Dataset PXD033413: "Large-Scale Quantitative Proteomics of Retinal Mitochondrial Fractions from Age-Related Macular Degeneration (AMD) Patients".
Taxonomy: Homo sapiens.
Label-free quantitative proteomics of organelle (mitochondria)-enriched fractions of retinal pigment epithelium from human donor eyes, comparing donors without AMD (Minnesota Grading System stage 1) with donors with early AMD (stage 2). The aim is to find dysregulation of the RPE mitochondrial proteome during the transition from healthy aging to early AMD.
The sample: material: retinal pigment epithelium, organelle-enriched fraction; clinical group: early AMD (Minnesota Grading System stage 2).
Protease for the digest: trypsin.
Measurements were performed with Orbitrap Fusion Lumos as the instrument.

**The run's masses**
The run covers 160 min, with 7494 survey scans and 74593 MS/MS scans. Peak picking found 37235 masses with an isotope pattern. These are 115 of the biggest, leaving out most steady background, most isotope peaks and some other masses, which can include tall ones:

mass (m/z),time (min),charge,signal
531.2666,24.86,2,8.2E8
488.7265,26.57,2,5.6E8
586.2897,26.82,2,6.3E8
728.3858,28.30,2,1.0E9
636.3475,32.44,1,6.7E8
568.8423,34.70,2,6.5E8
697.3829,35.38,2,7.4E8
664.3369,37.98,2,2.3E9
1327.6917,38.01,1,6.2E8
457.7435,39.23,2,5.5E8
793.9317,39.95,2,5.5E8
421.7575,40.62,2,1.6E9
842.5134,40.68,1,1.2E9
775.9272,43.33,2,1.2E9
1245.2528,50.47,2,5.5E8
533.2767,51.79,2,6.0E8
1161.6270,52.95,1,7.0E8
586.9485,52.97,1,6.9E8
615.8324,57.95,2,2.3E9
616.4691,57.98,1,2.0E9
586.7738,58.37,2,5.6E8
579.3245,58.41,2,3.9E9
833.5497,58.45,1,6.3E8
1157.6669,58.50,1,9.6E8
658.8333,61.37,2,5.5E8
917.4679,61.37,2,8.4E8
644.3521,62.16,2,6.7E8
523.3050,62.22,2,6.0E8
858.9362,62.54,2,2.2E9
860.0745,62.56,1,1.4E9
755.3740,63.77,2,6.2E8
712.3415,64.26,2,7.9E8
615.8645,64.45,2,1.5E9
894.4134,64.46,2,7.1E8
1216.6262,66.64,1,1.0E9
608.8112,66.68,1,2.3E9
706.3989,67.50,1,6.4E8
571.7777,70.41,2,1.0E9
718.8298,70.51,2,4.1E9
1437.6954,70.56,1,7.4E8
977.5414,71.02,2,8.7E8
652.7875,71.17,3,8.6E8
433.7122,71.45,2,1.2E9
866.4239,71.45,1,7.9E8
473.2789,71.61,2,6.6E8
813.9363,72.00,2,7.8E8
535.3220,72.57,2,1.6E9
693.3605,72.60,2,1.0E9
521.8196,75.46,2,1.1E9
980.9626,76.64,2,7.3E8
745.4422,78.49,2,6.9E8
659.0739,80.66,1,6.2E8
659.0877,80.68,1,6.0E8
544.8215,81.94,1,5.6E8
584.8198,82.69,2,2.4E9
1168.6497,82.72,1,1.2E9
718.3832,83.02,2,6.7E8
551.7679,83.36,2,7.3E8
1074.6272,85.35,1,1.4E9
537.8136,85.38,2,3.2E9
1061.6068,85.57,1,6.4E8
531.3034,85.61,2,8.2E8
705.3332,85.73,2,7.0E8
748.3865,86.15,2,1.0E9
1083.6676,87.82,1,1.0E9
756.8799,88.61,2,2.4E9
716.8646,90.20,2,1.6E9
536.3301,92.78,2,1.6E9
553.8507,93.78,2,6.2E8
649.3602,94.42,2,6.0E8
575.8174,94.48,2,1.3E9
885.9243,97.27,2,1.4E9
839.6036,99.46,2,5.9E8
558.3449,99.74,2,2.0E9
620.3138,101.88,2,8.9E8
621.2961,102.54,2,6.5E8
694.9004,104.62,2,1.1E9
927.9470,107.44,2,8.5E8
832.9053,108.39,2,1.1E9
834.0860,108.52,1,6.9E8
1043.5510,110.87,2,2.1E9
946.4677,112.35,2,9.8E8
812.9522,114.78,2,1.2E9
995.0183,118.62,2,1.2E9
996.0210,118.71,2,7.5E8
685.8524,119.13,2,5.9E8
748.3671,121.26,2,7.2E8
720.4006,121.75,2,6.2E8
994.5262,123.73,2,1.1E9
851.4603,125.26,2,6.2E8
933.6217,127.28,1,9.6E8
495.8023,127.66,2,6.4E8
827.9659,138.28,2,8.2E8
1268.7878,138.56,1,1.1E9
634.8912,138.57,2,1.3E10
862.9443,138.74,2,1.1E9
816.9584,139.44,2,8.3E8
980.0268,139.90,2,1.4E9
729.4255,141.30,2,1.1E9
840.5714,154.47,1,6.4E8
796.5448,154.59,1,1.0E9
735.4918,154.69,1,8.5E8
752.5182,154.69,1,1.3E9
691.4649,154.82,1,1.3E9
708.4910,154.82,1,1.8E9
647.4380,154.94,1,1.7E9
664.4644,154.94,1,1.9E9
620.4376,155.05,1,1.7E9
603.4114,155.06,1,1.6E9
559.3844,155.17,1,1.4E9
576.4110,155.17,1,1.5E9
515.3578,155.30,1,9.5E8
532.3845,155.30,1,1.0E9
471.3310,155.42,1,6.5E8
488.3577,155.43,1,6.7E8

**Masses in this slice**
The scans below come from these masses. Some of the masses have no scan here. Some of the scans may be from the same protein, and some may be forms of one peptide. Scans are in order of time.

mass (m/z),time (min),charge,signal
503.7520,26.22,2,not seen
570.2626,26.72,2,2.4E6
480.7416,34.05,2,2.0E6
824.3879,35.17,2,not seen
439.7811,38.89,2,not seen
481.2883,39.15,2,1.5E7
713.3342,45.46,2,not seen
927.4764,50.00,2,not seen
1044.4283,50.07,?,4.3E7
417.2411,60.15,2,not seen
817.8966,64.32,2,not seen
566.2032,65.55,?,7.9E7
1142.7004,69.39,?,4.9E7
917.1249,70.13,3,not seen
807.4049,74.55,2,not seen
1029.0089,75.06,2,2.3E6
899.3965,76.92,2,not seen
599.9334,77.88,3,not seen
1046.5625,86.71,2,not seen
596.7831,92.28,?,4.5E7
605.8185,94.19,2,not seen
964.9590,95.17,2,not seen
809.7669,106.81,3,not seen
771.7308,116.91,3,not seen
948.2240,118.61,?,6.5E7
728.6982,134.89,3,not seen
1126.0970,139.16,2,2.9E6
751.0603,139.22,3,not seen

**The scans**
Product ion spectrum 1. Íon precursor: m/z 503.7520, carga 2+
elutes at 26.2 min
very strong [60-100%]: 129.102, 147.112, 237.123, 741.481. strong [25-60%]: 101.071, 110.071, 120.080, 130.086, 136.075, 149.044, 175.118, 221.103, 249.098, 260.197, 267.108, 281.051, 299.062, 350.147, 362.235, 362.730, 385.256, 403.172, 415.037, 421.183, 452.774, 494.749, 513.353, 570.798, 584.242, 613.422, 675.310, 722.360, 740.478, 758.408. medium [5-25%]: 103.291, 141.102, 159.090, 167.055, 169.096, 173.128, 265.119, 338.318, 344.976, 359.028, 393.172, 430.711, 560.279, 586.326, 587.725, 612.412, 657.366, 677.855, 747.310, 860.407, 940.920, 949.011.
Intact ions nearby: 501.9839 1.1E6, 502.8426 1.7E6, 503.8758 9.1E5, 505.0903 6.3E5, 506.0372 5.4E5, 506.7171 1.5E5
Peak labels:
  147.112 y1
  260.197 y2
  586.326 y4
  657.366 y5
  758.408 y6
  249.098 b2
  350.147 b3
  421.183 b4
  584.242 b5
  747.310 b6
  860.407 b7
  129.102 y1-H2O
  130.086 y1-NH3
  403.172 b4-H2O
  221.103 a2
  494.749 p-H2O²⁺
  110.071 immonium H
  136.075 immonium Y
Top candidate: [-18.0106]-EHTAYYIK
Probability: 60%

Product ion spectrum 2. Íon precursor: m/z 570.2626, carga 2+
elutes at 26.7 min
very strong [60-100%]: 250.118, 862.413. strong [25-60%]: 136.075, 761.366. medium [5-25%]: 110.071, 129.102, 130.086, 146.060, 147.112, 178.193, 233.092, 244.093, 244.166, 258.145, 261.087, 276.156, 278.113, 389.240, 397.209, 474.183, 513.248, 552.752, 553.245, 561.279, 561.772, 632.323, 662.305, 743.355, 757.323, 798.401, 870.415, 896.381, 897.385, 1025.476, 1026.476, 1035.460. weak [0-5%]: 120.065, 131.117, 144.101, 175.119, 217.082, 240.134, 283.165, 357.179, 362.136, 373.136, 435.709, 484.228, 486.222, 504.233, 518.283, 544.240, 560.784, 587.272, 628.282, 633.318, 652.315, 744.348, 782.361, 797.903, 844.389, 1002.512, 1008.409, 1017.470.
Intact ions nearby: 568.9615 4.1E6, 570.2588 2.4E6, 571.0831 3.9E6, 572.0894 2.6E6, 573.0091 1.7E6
Peak labels:
  147.112 y1
  276.156 y2
  389.240 y3
  518.283 y4
  632.323 y5
  761.366 y6
  862.413 y7
  1025.476 y8
  513.248 y8²⁺
  278.113 b2
  129.102 y1-H2O
  130.086 y1-NH3
  258.145 y2-H2O
  743.355 y6-H2O
  744.348 y6-NH3
  504.233 y8-H2O²⁺
  261.087 b2-NH3
  362.136 b3-NH3
  250.118 a2
  244.093 internal-EN
  357.179 internal-NEL
  373.136 internal-ENE
  474.183 internal-TENE
  486.222 internal-ENEL
  136.075 immonium Y
  1026.476 y8 13C
Top candidate: NYTENELEK
Probability: 99%

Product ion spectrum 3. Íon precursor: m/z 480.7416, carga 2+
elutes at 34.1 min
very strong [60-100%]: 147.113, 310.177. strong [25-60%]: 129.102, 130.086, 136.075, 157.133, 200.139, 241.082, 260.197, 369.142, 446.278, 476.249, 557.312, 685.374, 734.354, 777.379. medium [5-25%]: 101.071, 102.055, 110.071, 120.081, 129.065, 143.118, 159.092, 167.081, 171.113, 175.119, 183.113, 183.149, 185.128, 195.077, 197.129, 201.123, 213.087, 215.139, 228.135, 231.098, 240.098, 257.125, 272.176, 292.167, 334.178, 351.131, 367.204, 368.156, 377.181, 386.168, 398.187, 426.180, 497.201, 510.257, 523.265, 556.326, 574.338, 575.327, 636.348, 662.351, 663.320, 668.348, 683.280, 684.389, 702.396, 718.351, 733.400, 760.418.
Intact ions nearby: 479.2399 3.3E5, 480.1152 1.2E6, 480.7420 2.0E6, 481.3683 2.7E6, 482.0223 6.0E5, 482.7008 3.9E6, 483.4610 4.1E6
Peak labels:
  147.113 y1
  260.197 y2
  446.278 y3
  574.338 y4
  702.396 y5
  129.102 y1-H2O
  130.086 y1-NH3
  556.326 y4-H2O
  557.312 y4-NH3
  685.374 y5-NH3
  241.082 b2-H2O
  369.142 b3-H2O
  497.201 b4-H2O
  683.280 b5-H2O
  102.055 a1
  231.098 a2
  368.156 internal-EQQ-H2O
  386.168 internal-EQQ
  101.071 immonium Q
  159.092 immonium W
Top candidate: EEQQWIK
Probability: 99%

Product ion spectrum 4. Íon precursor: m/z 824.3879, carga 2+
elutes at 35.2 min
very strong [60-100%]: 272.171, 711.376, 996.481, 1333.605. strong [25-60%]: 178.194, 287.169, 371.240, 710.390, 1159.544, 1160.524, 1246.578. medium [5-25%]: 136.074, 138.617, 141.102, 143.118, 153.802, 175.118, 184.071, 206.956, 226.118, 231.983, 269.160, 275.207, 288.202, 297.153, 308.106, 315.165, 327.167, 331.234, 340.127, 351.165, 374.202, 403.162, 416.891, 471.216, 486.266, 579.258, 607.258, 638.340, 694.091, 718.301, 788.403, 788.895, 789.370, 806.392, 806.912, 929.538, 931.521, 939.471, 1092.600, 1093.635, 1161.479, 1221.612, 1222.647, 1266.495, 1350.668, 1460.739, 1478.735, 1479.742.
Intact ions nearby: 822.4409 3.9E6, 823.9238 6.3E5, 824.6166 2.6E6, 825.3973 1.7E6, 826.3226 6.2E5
Peak labels:
  175.118 y1
  272.171 y2
  371.240 y3
  486.266 y4
  711.376 y6
  939.471 y8
  996.481 y9
  1159.544 y10
  1246.578 y11
  1333.605 y12
  315.165 b4
  184.071 b3-H2O
  297.153 b4-H2O
  471.216 b6-H2O
  287.169 a4
  136.074 immonium Y
Top candidate: GSGISSYGNNPQDVPR
Probability: 99%
Likely interfering peptide: APGAEEYAQQDVLKK (2+, m/z 823.92): b3 226.118, y2 275.207, b7 718.301, y8 929.538, y9 1092.600, y13 1478.735

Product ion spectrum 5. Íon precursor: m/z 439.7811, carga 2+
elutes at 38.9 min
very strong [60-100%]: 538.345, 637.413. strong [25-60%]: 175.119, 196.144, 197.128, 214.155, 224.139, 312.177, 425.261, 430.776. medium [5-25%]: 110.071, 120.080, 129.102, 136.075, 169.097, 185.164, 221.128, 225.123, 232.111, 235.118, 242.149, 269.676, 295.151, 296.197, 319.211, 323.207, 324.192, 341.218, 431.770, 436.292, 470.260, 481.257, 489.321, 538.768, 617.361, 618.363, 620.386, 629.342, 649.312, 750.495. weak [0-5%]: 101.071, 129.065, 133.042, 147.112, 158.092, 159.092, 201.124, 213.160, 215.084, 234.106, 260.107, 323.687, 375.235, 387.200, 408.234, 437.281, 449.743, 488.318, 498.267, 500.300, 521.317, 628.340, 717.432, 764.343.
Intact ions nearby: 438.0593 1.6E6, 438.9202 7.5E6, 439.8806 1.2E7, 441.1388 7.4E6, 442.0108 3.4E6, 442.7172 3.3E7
Peak labels:
  175.119 y1
  312.177 y2
  425.261 y3
  538.345 y4
  269.676 y4²⁺
  637.413 y5
  319.211 y5²⁺
  750.495 y6
  242.149 b2
  341.218 b3
  158.092 y1-NH3
  295.151 y2-NH3
  408.234 y3-NH3
  521.317 y4-NH3
  620.386 y5-NH3
  224.139 b2-H2O
  225.123 b2-NH3
  323.207 b3-H2O
  324.192 b3-NH3
  436.292 b4-H2O
  101.071 a1
  214.155 a2
  430.776 p-H2O²⁺
  185.164 internal-LV-CO
  213.160 internal-LV
  110.071 immonium H
Top candidate: QLVLLHR
Probability: 99%

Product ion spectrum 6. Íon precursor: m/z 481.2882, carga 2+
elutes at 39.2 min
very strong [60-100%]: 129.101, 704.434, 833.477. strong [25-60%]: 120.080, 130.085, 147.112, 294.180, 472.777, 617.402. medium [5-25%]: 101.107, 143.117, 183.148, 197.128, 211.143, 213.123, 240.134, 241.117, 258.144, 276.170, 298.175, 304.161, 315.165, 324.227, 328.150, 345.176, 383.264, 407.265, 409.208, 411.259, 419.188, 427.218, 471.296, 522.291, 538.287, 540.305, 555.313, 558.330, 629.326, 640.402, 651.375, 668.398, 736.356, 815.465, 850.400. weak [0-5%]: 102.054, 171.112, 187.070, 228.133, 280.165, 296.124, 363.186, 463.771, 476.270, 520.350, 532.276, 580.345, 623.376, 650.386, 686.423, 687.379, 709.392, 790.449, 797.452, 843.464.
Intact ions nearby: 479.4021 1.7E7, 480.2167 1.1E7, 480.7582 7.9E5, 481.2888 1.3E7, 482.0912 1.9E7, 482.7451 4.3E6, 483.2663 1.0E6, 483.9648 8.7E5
Peak labels:
  147.112 y1
  294.180 y2
  407.265 y3
  520.350 y4
  617.402 y5
  704.434 y6
  833.477 y7
  258.144 b2
  345.176 b3
  555.313 b5
  668.398 b6
  815.465 b7
  129.101 y1-H2O
  130.085 y1-NH3
  276.170 y2-H2O
  686.423 y6-H2O
  240.134 b2-H2O
  241.117 b2-NH3
  328.150 b3-NH3
  538.287 b5-NH3
  650.386 b6-H2O
  651.375 b6-NH3
  797.452 b7-H2O
  101.107 a1
  640.402 a6
  472.777 p-NH3²⁺
  183.148 internal-PL-CO
  211.143 internal-PL
  280.165 internal-SPL-H2O
  298.175 internal-SPL
  324.227 internal-PLL
  411.259 internal-SPLL
  427.218 internal-ESPL
  471.296 internal-PLLF
  102.054 immonium E
  120.080 immonium F
Top candidate: KESPLLFK
Probability: 99%
Likely interfering peptide: LNMELSEK (2+, m/z 482.24): b2 228.133, y3 363.186, y4 476.270, y6 736.356, y7 850.400

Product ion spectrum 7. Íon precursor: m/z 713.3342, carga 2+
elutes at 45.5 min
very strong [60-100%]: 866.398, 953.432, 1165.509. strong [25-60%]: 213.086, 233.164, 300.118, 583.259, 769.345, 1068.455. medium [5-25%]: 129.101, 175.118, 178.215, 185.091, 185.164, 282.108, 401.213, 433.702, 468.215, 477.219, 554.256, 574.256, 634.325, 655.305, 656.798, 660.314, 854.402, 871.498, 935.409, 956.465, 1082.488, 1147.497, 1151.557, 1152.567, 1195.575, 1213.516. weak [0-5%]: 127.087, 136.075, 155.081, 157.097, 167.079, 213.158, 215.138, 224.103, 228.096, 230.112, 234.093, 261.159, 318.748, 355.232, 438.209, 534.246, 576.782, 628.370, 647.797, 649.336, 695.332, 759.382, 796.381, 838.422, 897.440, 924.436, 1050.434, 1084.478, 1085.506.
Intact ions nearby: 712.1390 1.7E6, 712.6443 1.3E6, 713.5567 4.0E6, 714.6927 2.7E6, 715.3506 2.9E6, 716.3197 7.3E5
Peak labels:
  175.118 y1
  554.256 y4
  655.305 y5
  769.345 y7
  866.398 y8
  433.702 y8²⁺
  953.432 y9
  477.219 y9²⁺
  1068.455 y10
  1165.509 y11
  583.259 y11²⁺
  656.798 y12²⁺
  261.159 b2
  468.215 y9-H2O²⁺
  1147.497 y11-H2O
  574.256 y11-H2O²⁺
  854.402 b9-H2O
  233.164 a2
  127.087 internal-PG-CO
  155.081 internal-PG
  157.097 internal-SP-CO
  167.079 internal-SP-H2O
  185.091 internal-SP
  213.086 internal-PD
  282.108 internal-PDS-H2O
  300.118 internal-PDS
  136.075 immonium Y
Top candidate: IFPDSPGGTSYER
Probability: 99%

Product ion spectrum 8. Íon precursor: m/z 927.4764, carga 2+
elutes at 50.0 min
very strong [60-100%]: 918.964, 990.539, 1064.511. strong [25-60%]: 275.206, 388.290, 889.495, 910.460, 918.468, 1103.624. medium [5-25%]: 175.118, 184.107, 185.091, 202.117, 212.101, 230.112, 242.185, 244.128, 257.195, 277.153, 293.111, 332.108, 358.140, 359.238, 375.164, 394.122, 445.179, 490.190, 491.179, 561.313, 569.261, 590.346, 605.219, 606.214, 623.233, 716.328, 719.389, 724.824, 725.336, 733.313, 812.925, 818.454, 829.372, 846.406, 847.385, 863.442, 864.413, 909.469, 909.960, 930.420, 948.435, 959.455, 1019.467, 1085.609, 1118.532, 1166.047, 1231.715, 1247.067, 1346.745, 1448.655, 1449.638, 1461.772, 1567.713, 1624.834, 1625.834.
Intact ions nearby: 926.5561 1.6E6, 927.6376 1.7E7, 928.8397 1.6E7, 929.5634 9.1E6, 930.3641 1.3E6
Peak labels:
  275.206 y2
  388.290 y3
  590.346 y5
  719.389 y6
  818.454 y7
  889.495 y8
  990.539 y9
  1103.624 y10
  1231.715 y11
  1346.745 y12
  1461.772 y13
  1624.834 y14
  812.925 y14²⁺
  863.442 y15²⁺
  230.112 b2
  623.233 b5
  864.413 b7
  257.195 y2-H2O
  1085.609 y10-H2O
  212.101 b2-H2O
  375.164 b3-H2O
  490.190 b4-H2O
  491.179 b4-NH3
  605.219 b5-H2O
  733.313 b6-H2O
  847.385 b7-NH3
  948.435 b8-NH3
  1019.467 b9-NH3
  1118.532 b10-NH3
  1448.655 b13-H2O
  1449.638 b13-NH3
  724.824 b13-H2O²⁺
  202.117 a2
  918.468 p-H2O²⁺
  918.964 p-NH3²⁺
  242.185 internal-KL
  244.128 internal-DK
  332.108 internal-ESD
  394.122 internal-YDD
  1625.834 y14 13C
Top candidate: QTYDDKLTAVESDLKK
Probability: 99%

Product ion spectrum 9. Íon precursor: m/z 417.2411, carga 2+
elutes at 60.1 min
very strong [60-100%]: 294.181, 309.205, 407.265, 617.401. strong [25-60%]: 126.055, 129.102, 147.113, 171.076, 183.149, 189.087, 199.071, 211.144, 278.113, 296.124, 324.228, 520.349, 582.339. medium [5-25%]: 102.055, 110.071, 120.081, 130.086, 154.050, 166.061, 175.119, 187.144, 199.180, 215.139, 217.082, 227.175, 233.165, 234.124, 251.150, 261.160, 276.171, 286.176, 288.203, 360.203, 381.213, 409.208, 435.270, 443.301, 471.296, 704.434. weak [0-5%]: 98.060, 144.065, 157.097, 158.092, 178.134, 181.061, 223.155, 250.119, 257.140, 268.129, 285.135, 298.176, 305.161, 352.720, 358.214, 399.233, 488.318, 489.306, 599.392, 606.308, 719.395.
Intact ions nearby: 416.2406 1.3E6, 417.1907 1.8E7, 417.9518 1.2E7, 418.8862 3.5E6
Compared with scan 6, the neutral mass is about 128.09 Da lighter. Recurring here: scan 6's y1, y2, y3, y4, y5 and y6. Moved by the same mass: that scan's b3 to 217.082 (b2 here).
Peak labels:
  147.113 y1
  294.181 y2
  407.265 y3
  520.349 y4
  617.401 y5
  309.205 y5²⁺
  704.434 y6
  352.720 y6²⁺
  217.082 b2
  129.102 y1-H2O
  130.086 y1-NH3
  276.171 y2-H2O
  199.071 b2-H2O
  296.124 b3-H2O
  409.208 b4-H2O
  102.055 a1
  189.087 a2
  183.149 internal-PL-CO
  199.180 internal-LL-CO
  211.144 internal-PL
  227.175 internal-LL
  233.165 internal-LF-CO
  261.160 internal-LF
  298.176 internal-SPL
  324.228 internal-PLL
  471.296 internal-PLLF
  120.081 immonium F
Top candidate: ESPLLFK
Probability: 99%

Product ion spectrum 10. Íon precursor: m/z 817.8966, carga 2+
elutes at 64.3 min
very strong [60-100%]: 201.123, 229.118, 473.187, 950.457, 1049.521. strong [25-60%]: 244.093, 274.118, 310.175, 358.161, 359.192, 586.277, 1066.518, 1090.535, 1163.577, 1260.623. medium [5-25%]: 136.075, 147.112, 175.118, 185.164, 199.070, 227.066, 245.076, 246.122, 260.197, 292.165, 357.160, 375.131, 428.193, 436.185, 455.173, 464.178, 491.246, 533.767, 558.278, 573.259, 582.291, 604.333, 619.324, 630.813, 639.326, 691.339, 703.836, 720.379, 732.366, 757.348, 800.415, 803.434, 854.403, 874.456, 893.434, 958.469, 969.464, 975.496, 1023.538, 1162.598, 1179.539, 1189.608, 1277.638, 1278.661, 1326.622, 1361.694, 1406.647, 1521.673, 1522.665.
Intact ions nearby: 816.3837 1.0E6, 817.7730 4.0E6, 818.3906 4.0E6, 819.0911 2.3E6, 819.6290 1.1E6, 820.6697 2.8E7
Peak labels:
  147.112 y1
  359.192 y3
  893.434 y8
  950.457 y9
  1049.521 y10
  1162.598 y11
  1277.638 y12
  639.326 y12²⁺
  703.836 y13²⁺
  229.118 b2
  358.161 b3
  473.187 b4
  586.277 b5
  1260.623 y12-NH3
  630.813 y12-NH3²⁺
  455.173 b4-H2O
  201.123 a2
  558.278 a5
  227.066 internal-ED-H2O
  245.076 internal-ED
  292.165 internal-YK
  136.075 immonium Y
Top candidate: DLEDIVGGGEYKPDK
Probability: 99%
Likely interfering peptide: QDMPPPGGYGPIDYK (2+, m/z 817.88): b2 244.093, y2 310.175, b3 375.131, y9 969.464, y10 1066.518, y11 1163.577

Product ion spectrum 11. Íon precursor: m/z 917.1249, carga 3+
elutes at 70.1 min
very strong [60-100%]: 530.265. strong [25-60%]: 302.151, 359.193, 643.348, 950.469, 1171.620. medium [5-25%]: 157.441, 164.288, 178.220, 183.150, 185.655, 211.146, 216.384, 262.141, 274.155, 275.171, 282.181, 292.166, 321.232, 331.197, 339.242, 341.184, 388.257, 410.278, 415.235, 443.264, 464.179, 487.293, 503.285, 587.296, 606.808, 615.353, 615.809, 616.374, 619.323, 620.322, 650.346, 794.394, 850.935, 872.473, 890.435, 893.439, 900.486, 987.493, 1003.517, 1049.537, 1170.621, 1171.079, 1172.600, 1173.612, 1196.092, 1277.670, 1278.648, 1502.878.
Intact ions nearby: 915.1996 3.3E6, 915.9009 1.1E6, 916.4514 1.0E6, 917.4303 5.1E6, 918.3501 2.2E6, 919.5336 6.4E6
Compared with scan 10, this peptide measures about 1114.57 Da heavier. Recurring here: that scan's y3, y8, y9 and y10.
Peak labels:
  262.141 y2
  359.193 y3
  487.293 y4
  650.346 y5
  893.439 y8
  950.469 y9
  1049.537 y10
  339.242 b3
  410.278 b4
  872.473 b10
  987.493 b11
  615.809 b13²⁺
  794.394 b16²⁺
  850.935 b17²⁺
  1196.092 b24²⁺
  341.184 y3-H2O
  321.232 b3-H2O
  606.808 b13-H2O²⁺
  282.181 internal-PIA
Top candidate: KPIAGGGGFSDKDLEDIVGGGEYKPDK
Probability: 99%

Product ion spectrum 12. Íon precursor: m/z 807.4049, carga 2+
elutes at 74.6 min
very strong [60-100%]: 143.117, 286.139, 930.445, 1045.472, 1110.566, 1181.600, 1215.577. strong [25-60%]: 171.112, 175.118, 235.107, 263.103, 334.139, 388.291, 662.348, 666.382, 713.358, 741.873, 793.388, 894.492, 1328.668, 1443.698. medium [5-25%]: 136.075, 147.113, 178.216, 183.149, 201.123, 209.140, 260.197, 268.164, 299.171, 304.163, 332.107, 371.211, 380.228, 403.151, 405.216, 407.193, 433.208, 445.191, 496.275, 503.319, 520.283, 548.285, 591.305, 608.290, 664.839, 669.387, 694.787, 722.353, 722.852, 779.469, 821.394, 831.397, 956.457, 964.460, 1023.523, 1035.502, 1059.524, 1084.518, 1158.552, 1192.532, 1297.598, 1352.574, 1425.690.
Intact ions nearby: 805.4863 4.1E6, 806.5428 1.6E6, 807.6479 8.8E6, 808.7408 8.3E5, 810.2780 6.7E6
Peak labels:
  147.113 y1
  260.197 y2
  388.291 y3
  503.319 y4
  666.382 y5
  779.469 y6
  894.492 y7
  1110.566 y9
  1181.600 y10
  591.305 y10²⁺
  1328.668 y11
  664.839 y11²⁺
  1443.698 y12
  722.353 y12²⁺
  171.112 b2
  286.139 b3
  433.208 b4
  1425.690 y12-H2O
  143.117 a2
  235.107 internal-DF-CO
  263.103 internal-DF
  332.107 internal-SED
  334.139 internal-DFA
  407.193 internal-YDK
  445.191 internal-SEDI
  136.075 immonium Y
  722.852 y12²⁺ 13C
Top candidate: AVDFASEDIYDKIK
Probability: 99%

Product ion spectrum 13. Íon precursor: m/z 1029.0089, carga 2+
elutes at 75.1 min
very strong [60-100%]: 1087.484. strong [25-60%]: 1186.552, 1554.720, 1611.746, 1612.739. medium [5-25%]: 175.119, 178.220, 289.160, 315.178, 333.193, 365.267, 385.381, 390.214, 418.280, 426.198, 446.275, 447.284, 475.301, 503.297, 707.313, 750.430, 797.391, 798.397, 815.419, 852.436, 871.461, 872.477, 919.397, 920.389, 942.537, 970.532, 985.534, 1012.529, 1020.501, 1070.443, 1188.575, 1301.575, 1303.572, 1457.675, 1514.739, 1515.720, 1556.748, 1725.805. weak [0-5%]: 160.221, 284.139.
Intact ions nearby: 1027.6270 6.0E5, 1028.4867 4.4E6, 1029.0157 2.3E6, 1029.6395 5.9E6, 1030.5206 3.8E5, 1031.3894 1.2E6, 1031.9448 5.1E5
Peak labels:
  175.119 y1
  707.313 y6
  919.397 y8
  1087.484 y10
  1186.552 y11
  1301.575 y12
  1457.675 y14
  1554.720 y15
  1611.746 y16
  333.193 b3
  446.275 b4
  503.297 b5
  871.461 b9
  970.532 b10
  798.397 b16²⁺
  1070.443 y10-NH3
  315.178 b3-H2O
  418.280 a4
  475.301 a5
  942.537 a10
  1020.501 p-NH3²⁺
  1612.739 y16 13C
Top candidate: KGFIGPGVDVPAPDMNTGER
Probability: 99%

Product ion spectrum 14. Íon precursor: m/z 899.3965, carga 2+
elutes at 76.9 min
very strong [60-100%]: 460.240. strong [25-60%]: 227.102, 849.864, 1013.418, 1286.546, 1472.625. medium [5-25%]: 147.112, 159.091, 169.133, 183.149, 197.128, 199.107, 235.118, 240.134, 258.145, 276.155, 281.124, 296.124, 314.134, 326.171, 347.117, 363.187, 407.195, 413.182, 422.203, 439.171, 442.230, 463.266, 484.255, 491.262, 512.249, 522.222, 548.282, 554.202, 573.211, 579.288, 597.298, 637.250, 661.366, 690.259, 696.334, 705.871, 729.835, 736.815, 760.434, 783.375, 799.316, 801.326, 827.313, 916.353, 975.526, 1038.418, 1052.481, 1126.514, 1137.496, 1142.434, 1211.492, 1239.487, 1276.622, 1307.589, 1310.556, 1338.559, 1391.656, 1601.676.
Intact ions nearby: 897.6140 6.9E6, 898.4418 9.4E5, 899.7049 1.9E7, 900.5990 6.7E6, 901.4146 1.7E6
Peak labels:
  147.112 y1
  276.155 y2
  363.187 y3
  460.240 y4
  597.298 y5
  783.375 y6
  1126.514 y9
  1286.546 y10
  1472.625 y11
  736.815 y11²⁺
  1601.676 y12
  849.864 y13²⁺
  197.128 b2
  326.171 b3
  512.249 b4
  1338.559 b10
  258.145 y2-H2O
  442.230 y4-H2O
  579.288 y5-H2O
  169.133 a2
  484.255 a4
  1310.556 a10
  199.107 internal-PE-CO
  227.102 internal-PE
  235.118 internal-HP
  296.124 internal-PSE-H2O
  314.134 internal-PSE
  347.117 internal-WC[+57.0215]
  413.182 internal-PEW
  439.171 internal-DWH
  554.202 internal-DDWH
  573.211 internal-PEWC[+57.0215]
  801.326 internal-PEWC[+57.0215]LD
  159.091 immonium W
Top candidate: VPEWC[+57.0215]LDDWHPSEK
Probability: 99%

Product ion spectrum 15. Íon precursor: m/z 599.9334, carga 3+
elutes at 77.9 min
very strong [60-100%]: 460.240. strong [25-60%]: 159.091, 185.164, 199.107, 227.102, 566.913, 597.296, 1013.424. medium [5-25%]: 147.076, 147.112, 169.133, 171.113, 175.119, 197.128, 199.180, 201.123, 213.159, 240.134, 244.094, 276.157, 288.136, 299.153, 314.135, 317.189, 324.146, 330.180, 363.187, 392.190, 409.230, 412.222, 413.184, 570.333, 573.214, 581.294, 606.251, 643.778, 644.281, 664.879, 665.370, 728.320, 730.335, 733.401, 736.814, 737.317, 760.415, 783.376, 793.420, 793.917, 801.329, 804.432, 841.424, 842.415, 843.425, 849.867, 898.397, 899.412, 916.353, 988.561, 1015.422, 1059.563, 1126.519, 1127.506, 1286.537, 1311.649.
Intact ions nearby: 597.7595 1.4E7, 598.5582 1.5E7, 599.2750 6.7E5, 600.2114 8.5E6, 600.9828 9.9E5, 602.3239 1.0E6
The same neutral mass as scan 14, in a different charge state. The peaks in common include that scan's y3, y4, y5, y6, y9, y10, y11²⁺ and y13²⁺.
Peak labels:
  147.112 y1
  276.157 y2
  363.187 y3
  460.240 y4
  597.296 y5
  299.153 y5²⁺
  783.376 y6
  392.190 y6²⁺
  898.397 y7
  1013.424 y8
  1126.519 y9
  1286.537 y10
  643.778 y10²⁺
  736.814 y11²⁺
  801.329 y12²⁺
  849.867 y13²⁺
  566.913 y13³⁺
  197.128 b2
  1015.422 b8
  169.133 a2
  199.107 internal-PE-CO
  227.102 internal-PE
  314.135 internal-PSE
  324.146 internal-WH
  413.184 internal-PEW
  573.214 internal-PEWC[+57.0215]
  159.091 immonium W
  644.281 y10²⁺ 13C
  737.317 y11²⁺ 13C
Top candidate: VPEWC[+57.0215]LDDWHPSEK
Probability: 99%

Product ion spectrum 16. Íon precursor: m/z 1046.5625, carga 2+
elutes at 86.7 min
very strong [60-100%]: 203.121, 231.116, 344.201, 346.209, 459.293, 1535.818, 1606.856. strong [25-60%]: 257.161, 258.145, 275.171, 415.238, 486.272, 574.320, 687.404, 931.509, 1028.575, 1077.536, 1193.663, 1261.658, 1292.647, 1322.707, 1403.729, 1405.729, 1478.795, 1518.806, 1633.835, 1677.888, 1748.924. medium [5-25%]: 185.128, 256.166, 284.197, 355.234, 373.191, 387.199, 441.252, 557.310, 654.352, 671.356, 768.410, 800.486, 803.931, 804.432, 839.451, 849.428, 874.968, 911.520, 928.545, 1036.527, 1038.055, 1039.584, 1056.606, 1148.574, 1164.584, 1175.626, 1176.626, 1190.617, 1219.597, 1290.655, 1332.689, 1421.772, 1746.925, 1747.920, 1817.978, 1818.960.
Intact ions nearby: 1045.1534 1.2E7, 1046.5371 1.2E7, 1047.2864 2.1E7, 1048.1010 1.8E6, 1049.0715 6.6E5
Peak labels:
  275.171 y2
  346.209 y3
  459.293 y4
  574.320 y5
  687.404 y6
  800.486 y7
  928.545 y8
  1056.606 y9
  1193.663 y10
  1322.707 y11
  1421.772 y12
  1478.795 y13
  1535.818 y14
  768.410 y14²⁺
  1606.856 y15
  803.931 y15²⁺
  1677.888 y16
  839.451 y16²⁺
  1748.924 y17
  874.968 y17²⁺
  931.509 y18²⁺
  231.116 b2
  344.201 b3
  415.238 b4
  486.272 b5
  557.310 b6
  671.356 b8
  1036.527 b11
  1164.584 b12
  1292.647 b13
  1405.729 b14
  1518.806 b15
  1633.835 b16
  1746.925 b17
  257.161 y2-H2O
  258.145 y2-NH3
  911.520 y8-NH3
  1039.584 y9-NH3
  203.121 a2
  1038.055 p-NH3²⁺
  185.128 internal-LA
  256.166 internal-LAA
  284.197 internal-VLA
  355.234 internal-QLL
  804.432 y15²⁺ 13C
  1747.920 b17 13C
Top candidate: MVLAAAGGVEHQQLLDLAQK
Probability: 99%

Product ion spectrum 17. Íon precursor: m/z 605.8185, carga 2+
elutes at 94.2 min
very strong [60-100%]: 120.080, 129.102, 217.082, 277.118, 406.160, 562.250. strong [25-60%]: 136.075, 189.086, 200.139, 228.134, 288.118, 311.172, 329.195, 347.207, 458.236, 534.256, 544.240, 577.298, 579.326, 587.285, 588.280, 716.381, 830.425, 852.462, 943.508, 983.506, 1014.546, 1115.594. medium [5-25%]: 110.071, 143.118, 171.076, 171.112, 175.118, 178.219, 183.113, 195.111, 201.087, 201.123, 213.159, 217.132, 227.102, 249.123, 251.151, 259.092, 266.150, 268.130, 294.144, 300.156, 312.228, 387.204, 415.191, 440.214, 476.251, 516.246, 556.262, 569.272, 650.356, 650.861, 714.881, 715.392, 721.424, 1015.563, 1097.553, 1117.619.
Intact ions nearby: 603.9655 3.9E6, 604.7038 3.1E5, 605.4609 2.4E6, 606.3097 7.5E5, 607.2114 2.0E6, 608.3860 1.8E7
Peak labels:
  721.424 y6
  852.462 y7
  983.506 y8
  1097.553 y9
  228.134 b2
  129.102 y1-H2O
  200.139 a2
  136.075 immonium Y
Top candidate: INMMLANLYK
Probability: 90%

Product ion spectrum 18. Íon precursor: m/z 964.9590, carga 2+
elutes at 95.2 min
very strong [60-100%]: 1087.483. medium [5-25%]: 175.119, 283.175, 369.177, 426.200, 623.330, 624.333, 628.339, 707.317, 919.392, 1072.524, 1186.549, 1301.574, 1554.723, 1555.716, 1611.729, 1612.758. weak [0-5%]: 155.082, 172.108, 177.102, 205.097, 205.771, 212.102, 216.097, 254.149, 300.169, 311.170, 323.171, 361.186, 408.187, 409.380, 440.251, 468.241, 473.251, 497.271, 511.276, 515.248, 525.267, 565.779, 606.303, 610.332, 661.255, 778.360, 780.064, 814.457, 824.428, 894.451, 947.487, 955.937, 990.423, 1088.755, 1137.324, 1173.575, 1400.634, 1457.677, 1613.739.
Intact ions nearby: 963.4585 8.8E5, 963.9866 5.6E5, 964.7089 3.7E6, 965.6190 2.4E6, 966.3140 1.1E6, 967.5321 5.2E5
Compared with scan 13, the neutral mass is about 128.10 Da lighter. The peaks in common include scan 13's y6, y8, y10, y11, y12, y14, y15 and y16. Shifted by that mass: that scan's b3 to 205.097 (b2 here).
Peak labels:
  175.119 y1
  361.186 y3
  707.317 y6
  919.392 y8
  990.423 y9
  1087.483 y10
  1186.549 y11
  1301.574 y12
  1400.634 y13
  1457.677 y14
  1554.723 y15
  1611.729 y16
  205.097 b2
  628.339 b7
  300.169 b3-H2O
  511.276 b6-H2O
  610.332 b7-H2O
  824.428 b9-H2O
  177.102 a2
  155.082 internal-GP
  212.102 internal-GPG
  216.097 internal-NT
  254.149 internal-PGV
  311.170 internal-GPGV
  369.177 internal-PGVD
  468.241 internal-PGVDV
  1555.716 y15 13C
Top candidate: GFIGPGVDVPAPDMNTGER
Probability: 99%

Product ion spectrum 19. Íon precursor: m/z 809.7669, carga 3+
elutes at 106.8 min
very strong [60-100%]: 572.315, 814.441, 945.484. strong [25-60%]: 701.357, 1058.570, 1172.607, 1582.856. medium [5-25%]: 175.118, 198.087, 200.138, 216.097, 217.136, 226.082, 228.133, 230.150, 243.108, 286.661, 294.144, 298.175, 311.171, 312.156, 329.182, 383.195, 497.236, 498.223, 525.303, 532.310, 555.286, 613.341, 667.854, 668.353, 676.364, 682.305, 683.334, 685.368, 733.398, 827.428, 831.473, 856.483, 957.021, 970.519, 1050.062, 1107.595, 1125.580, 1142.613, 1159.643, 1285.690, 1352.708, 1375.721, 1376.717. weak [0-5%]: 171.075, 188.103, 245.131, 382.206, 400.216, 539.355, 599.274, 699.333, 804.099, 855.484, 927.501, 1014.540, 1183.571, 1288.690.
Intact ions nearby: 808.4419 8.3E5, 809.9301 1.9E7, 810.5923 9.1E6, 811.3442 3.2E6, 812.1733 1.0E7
Peak labels:
  175.118 y1
  572.315 y5
  286.661 y5²⁺
  701.357 y6
  814.441 y7
  945.484 y8
  1058.570 y9
  1172.607 y10
  1285.690 y11
  1582.856 y14
  957.021 y17²⁺
  1014.540 y18²⁺
  1050.062 y19²⁺
  216.097 b2
  329.182 b3
  400.216 b4
  1142.613 b11
  685.368 b13²⁺
  555.286 y5-NH3
  198.087 b2-H2O
  311.171 b3-H2O
  312.156 b3-NH3
  382.206 b4-H2O
  383.195 b4-NH3
  497.236 b5-H2O
  498.223 b5-NH3
  699.333 b7-H2O
  827.428 b8-H2O
  1125.580 b11-NH3
  1352.708 b13-NH3
  676.364 b13-H2O²⁺
  733.398 b14-NH3²⁺
  188.103 a2
  804.099 p-NH3³⁺
  200.138 internal-IN-CO
  217.136 internal-IM-CO
  228.133 internal-IN
  230.150 internal-TK
  245.131 internal-IM
  298.175 internal-PSL
  525.303 internal-PSLIN
Top candidate: QSLADTTKPSLINIMIEPQATR
Probability: 99%

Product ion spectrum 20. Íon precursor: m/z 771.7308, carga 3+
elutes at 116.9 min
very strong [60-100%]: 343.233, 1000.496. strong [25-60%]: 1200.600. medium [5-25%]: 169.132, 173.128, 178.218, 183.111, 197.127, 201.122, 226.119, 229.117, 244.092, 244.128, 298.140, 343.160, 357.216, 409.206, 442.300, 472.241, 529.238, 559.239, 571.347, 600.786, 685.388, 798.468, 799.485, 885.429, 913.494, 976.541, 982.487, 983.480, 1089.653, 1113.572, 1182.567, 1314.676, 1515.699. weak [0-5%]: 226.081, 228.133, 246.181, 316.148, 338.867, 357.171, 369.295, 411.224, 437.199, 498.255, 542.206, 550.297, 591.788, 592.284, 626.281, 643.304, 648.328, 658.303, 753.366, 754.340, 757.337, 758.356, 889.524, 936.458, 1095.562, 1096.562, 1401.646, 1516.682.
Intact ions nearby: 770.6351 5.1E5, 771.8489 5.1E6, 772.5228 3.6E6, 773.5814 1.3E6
Peak labels:
  246.181 y2
  343.233 y3
  442.300 y4
  571.347 y5
  685.388 y6
  798.468 y7
  913.494 y8
  244.128 b2
  357.216 b3
  472.241 b4
  643.304 b6
  885.429 b8
  600.786 b11²⁺
  1515.699 b14
  758.356 b14²⁺
  936.458 b17²⁺
  226.119 b2-H2O
  626.281 b6-NH3
  754.340 b7-H2O
  1182.567 b11-H2O
  591.788 b11-H2O²⁺
  592.284 b11-NH3²⁺
  648.328 b12-H2O²⁺
  169.132 internal-VP-CO
  173.128 internal-LS-CO
  183.111 internal-LS-H2O
  197.127 internal-VP
  201.122 internal-LS
  226.081 internal-NE-H2O
  228.133 internal-LN
  229.117 internal-LD
  244.092 internal-NE
  298.140 internal-DLS-H2O
  316.148 internal-DLS
  343.160 internal-DLN
Top candidate: DKLDGNELDLSLSDLNEVPVK
Probability: 99%

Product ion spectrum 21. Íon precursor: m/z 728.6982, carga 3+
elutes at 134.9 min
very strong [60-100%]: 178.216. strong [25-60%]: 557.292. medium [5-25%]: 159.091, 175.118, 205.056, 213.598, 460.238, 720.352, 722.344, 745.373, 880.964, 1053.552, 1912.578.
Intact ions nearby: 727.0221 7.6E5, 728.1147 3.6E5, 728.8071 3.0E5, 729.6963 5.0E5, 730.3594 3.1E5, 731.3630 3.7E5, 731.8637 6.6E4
Peak labels:
  460.238 y4
  557.292 y5
  720.352 y6
  1053.552 b9
  159.091 immonium W
Top candidate: [-17.0265]-QLLEELDKTPWQYPPESK
Probability: 60%

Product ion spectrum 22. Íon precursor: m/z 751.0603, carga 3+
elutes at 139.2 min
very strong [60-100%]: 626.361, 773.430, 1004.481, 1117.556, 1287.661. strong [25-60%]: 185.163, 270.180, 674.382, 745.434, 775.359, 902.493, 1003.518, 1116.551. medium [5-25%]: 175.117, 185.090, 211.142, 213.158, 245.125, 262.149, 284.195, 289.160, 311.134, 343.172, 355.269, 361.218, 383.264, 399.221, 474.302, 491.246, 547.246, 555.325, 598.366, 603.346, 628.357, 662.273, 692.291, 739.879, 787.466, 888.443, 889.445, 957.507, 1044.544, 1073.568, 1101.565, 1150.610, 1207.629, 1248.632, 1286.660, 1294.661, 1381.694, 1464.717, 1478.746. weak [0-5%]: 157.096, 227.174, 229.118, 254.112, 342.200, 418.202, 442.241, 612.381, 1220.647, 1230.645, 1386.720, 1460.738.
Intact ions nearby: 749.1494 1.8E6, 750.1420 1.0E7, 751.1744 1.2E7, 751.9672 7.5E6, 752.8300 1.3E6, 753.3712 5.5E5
Peak labels:
  175.117 y1
  262.149 y2
  361.218 y3
  474.302 y4
  603.346 y5
  674.382 y6
  787.466 y7
  902.493 y8
  1150.610 y10
  1207.629 y11
  1294.661 y12
  1381.694 y13
  1478.746 y14
  739.879 y14²⁺
  343.172 b3
  442.241 b4
  555.325 b5
  626.361 b6
  773.430 b7
  957.507 b9
  1044.544 b10
  1101.565 b11
  1248.632 b12
  1464.717 b14
  889.445 b17²⁺
  245.125 y2-NH3
  1460.738 y14-H2O
  1003.518 y19-H2O²⁺
  598.366 a6
  745.434 a7
  1073.568 a11
  1220.647 a12
  157.096 internal-PS-CO
  185.090 internal-PS
  229.118 internal-DL
  284.195 internal-VLA
  342.200 internal-EIV
  399.221 internal-ADVL
Top candidate: RADVLAFPSSGFTDLAEIVSR
Probability: 99%
Likely interfering peptide: LVGILDILDEENR (2+, m/z 749.91): b2 213.158, b3 270.180, y2 289.160, b4 383.264, y3 418.202, y4 547.246, y5 662.273, y6 775.359, y7 888.443, y9 1116.551, y11 1286.660

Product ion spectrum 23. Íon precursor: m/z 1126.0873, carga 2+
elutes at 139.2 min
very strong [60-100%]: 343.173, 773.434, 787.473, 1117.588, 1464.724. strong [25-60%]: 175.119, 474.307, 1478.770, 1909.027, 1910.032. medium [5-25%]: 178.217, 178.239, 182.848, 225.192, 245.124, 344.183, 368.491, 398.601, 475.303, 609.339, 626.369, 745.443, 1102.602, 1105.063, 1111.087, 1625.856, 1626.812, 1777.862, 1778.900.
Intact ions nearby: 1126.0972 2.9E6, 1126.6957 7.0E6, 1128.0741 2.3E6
Same neutral mass as scan 22, at another charge and at about the same time. Recurring here: that scan's b3, b6, b7, b14, y1, y4, y7 and y14.
Peak labels:
  175.119 y1
  474.307 y4
  787.473 y7
  1478.770 y14
  1625.856 y15
  1909.027 y18
  343.173 b3
  626.369 b6
  773.434 b7
  1464.724 b14
  1777.862 b17
  245.124 y2-NH3
  609.339 b6-NH3
  745.443 a7
  1117.588 p-NH3²⁺
  1910.032 y18 13C
Top candidate: RADVLAFPSSGFTDLAEIVSR
Probability: 90%

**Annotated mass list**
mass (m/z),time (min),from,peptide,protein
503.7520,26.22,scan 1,[-18.0106]-EHTAYYIK (uncertain),"UQCRC1, if the peptide is right"
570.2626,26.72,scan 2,NYTENELEK,GLUD2
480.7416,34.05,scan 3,EEQQWIK,COLEC12
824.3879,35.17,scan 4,GSGISSYGNNPQDVPR,ENTPD3
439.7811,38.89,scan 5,QLVLLHR,PNPLA6
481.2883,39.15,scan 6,KESPLLFK,MSN
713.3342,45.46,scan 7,IFPDSPGGTSYER,NDUFB9
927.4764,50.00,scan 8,QTYDDKLTAVESDLKK,COLEC12
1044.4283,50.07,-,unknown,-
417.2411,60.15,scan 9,ESPLLFK,MSN
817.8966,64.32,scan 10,DLEDIVGGGEYKPDK,CD99L2
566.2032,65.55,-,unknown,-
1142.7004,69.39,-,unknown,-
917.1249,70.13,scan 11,KPIAGGGGFSDKDLEDIVGGGEYKPDK,CD99L2
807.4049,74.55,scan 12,AVDFASEDIYDKIK,HSD17B12
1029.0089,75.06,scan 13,KGFIGPGVDVPAPDMNTGER,GLUD2
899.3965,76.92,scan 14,VPEWC[+57.0215]LDDWHPSEK,NDUFB9
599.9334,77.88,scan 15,VPEWC[+57.0215]LDDWHPSEK,NDUFB9
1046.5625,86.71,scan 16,MVLAAAGGVEHQQLLDLAQK,UQCRC1
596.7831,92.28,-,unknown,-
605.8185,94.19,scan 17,INMMLANLYK,ANAPC7
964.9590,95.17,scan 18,GFIGPGVDVPAPDMNTGER,GLUD2
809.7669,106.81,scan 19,QSLADTTKPSLINIMIEPQATR,HACL1
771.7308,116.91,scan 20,DKLDGNELDLSLSDLNEVPVK,LRRC59
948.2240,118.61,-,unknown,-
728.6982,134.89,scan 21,[-17.0265]-QLLEELDKTPWQYPPESK (uncertain),"HACL1, if the peptide is right"
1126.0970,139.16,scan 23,RADVLAFPSSGFTDLAEIVSR,PNPLA6
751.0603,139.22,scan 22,RADVLAFPSSGFTDLAEIVSR,PNPLA6

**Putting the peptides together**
- Scans 2, 13 and 18: 3 peptides of Glutamate dehydrogenase 2, mitochondrial (GLUD2, P49448). These scans cover residues 192-200 and 212-231 of its 558 residues.
- Scans 3 and 8: 2 peptides of Collectin-12 (COLEC12, Q5KU26). These scans cover residues 77-92 and 649-655 of its 742 residues.
- Scans 5, 22 and 23: 2 peptides of Patatin-like phospholipase domain-containing protein 6 (PNPLA6, Q8IY17). These scans cover residues 903-909 and 1280-1300 of its 1375 residues.
- Scans 6 and 9: 2 peptides of Moesin (MSN, P26038). These scans cover residues 72-79 of its 577 residues.
- Scans 7, 14 and 15: 2 peptides of NADH dehydrogenase [ubiquinone] 1 beta subcomplex subunit 9 (NDUFB9, Q9Y6M9). These scans cover residues 81-93 and 99-112 of its 179 residues.
- Scans 10 and 11: 2 peptides of CD99 antigen-like protein 2 (CD99L2, Q8TCZ2). These scans cover residues 137-163 of its 262 residues.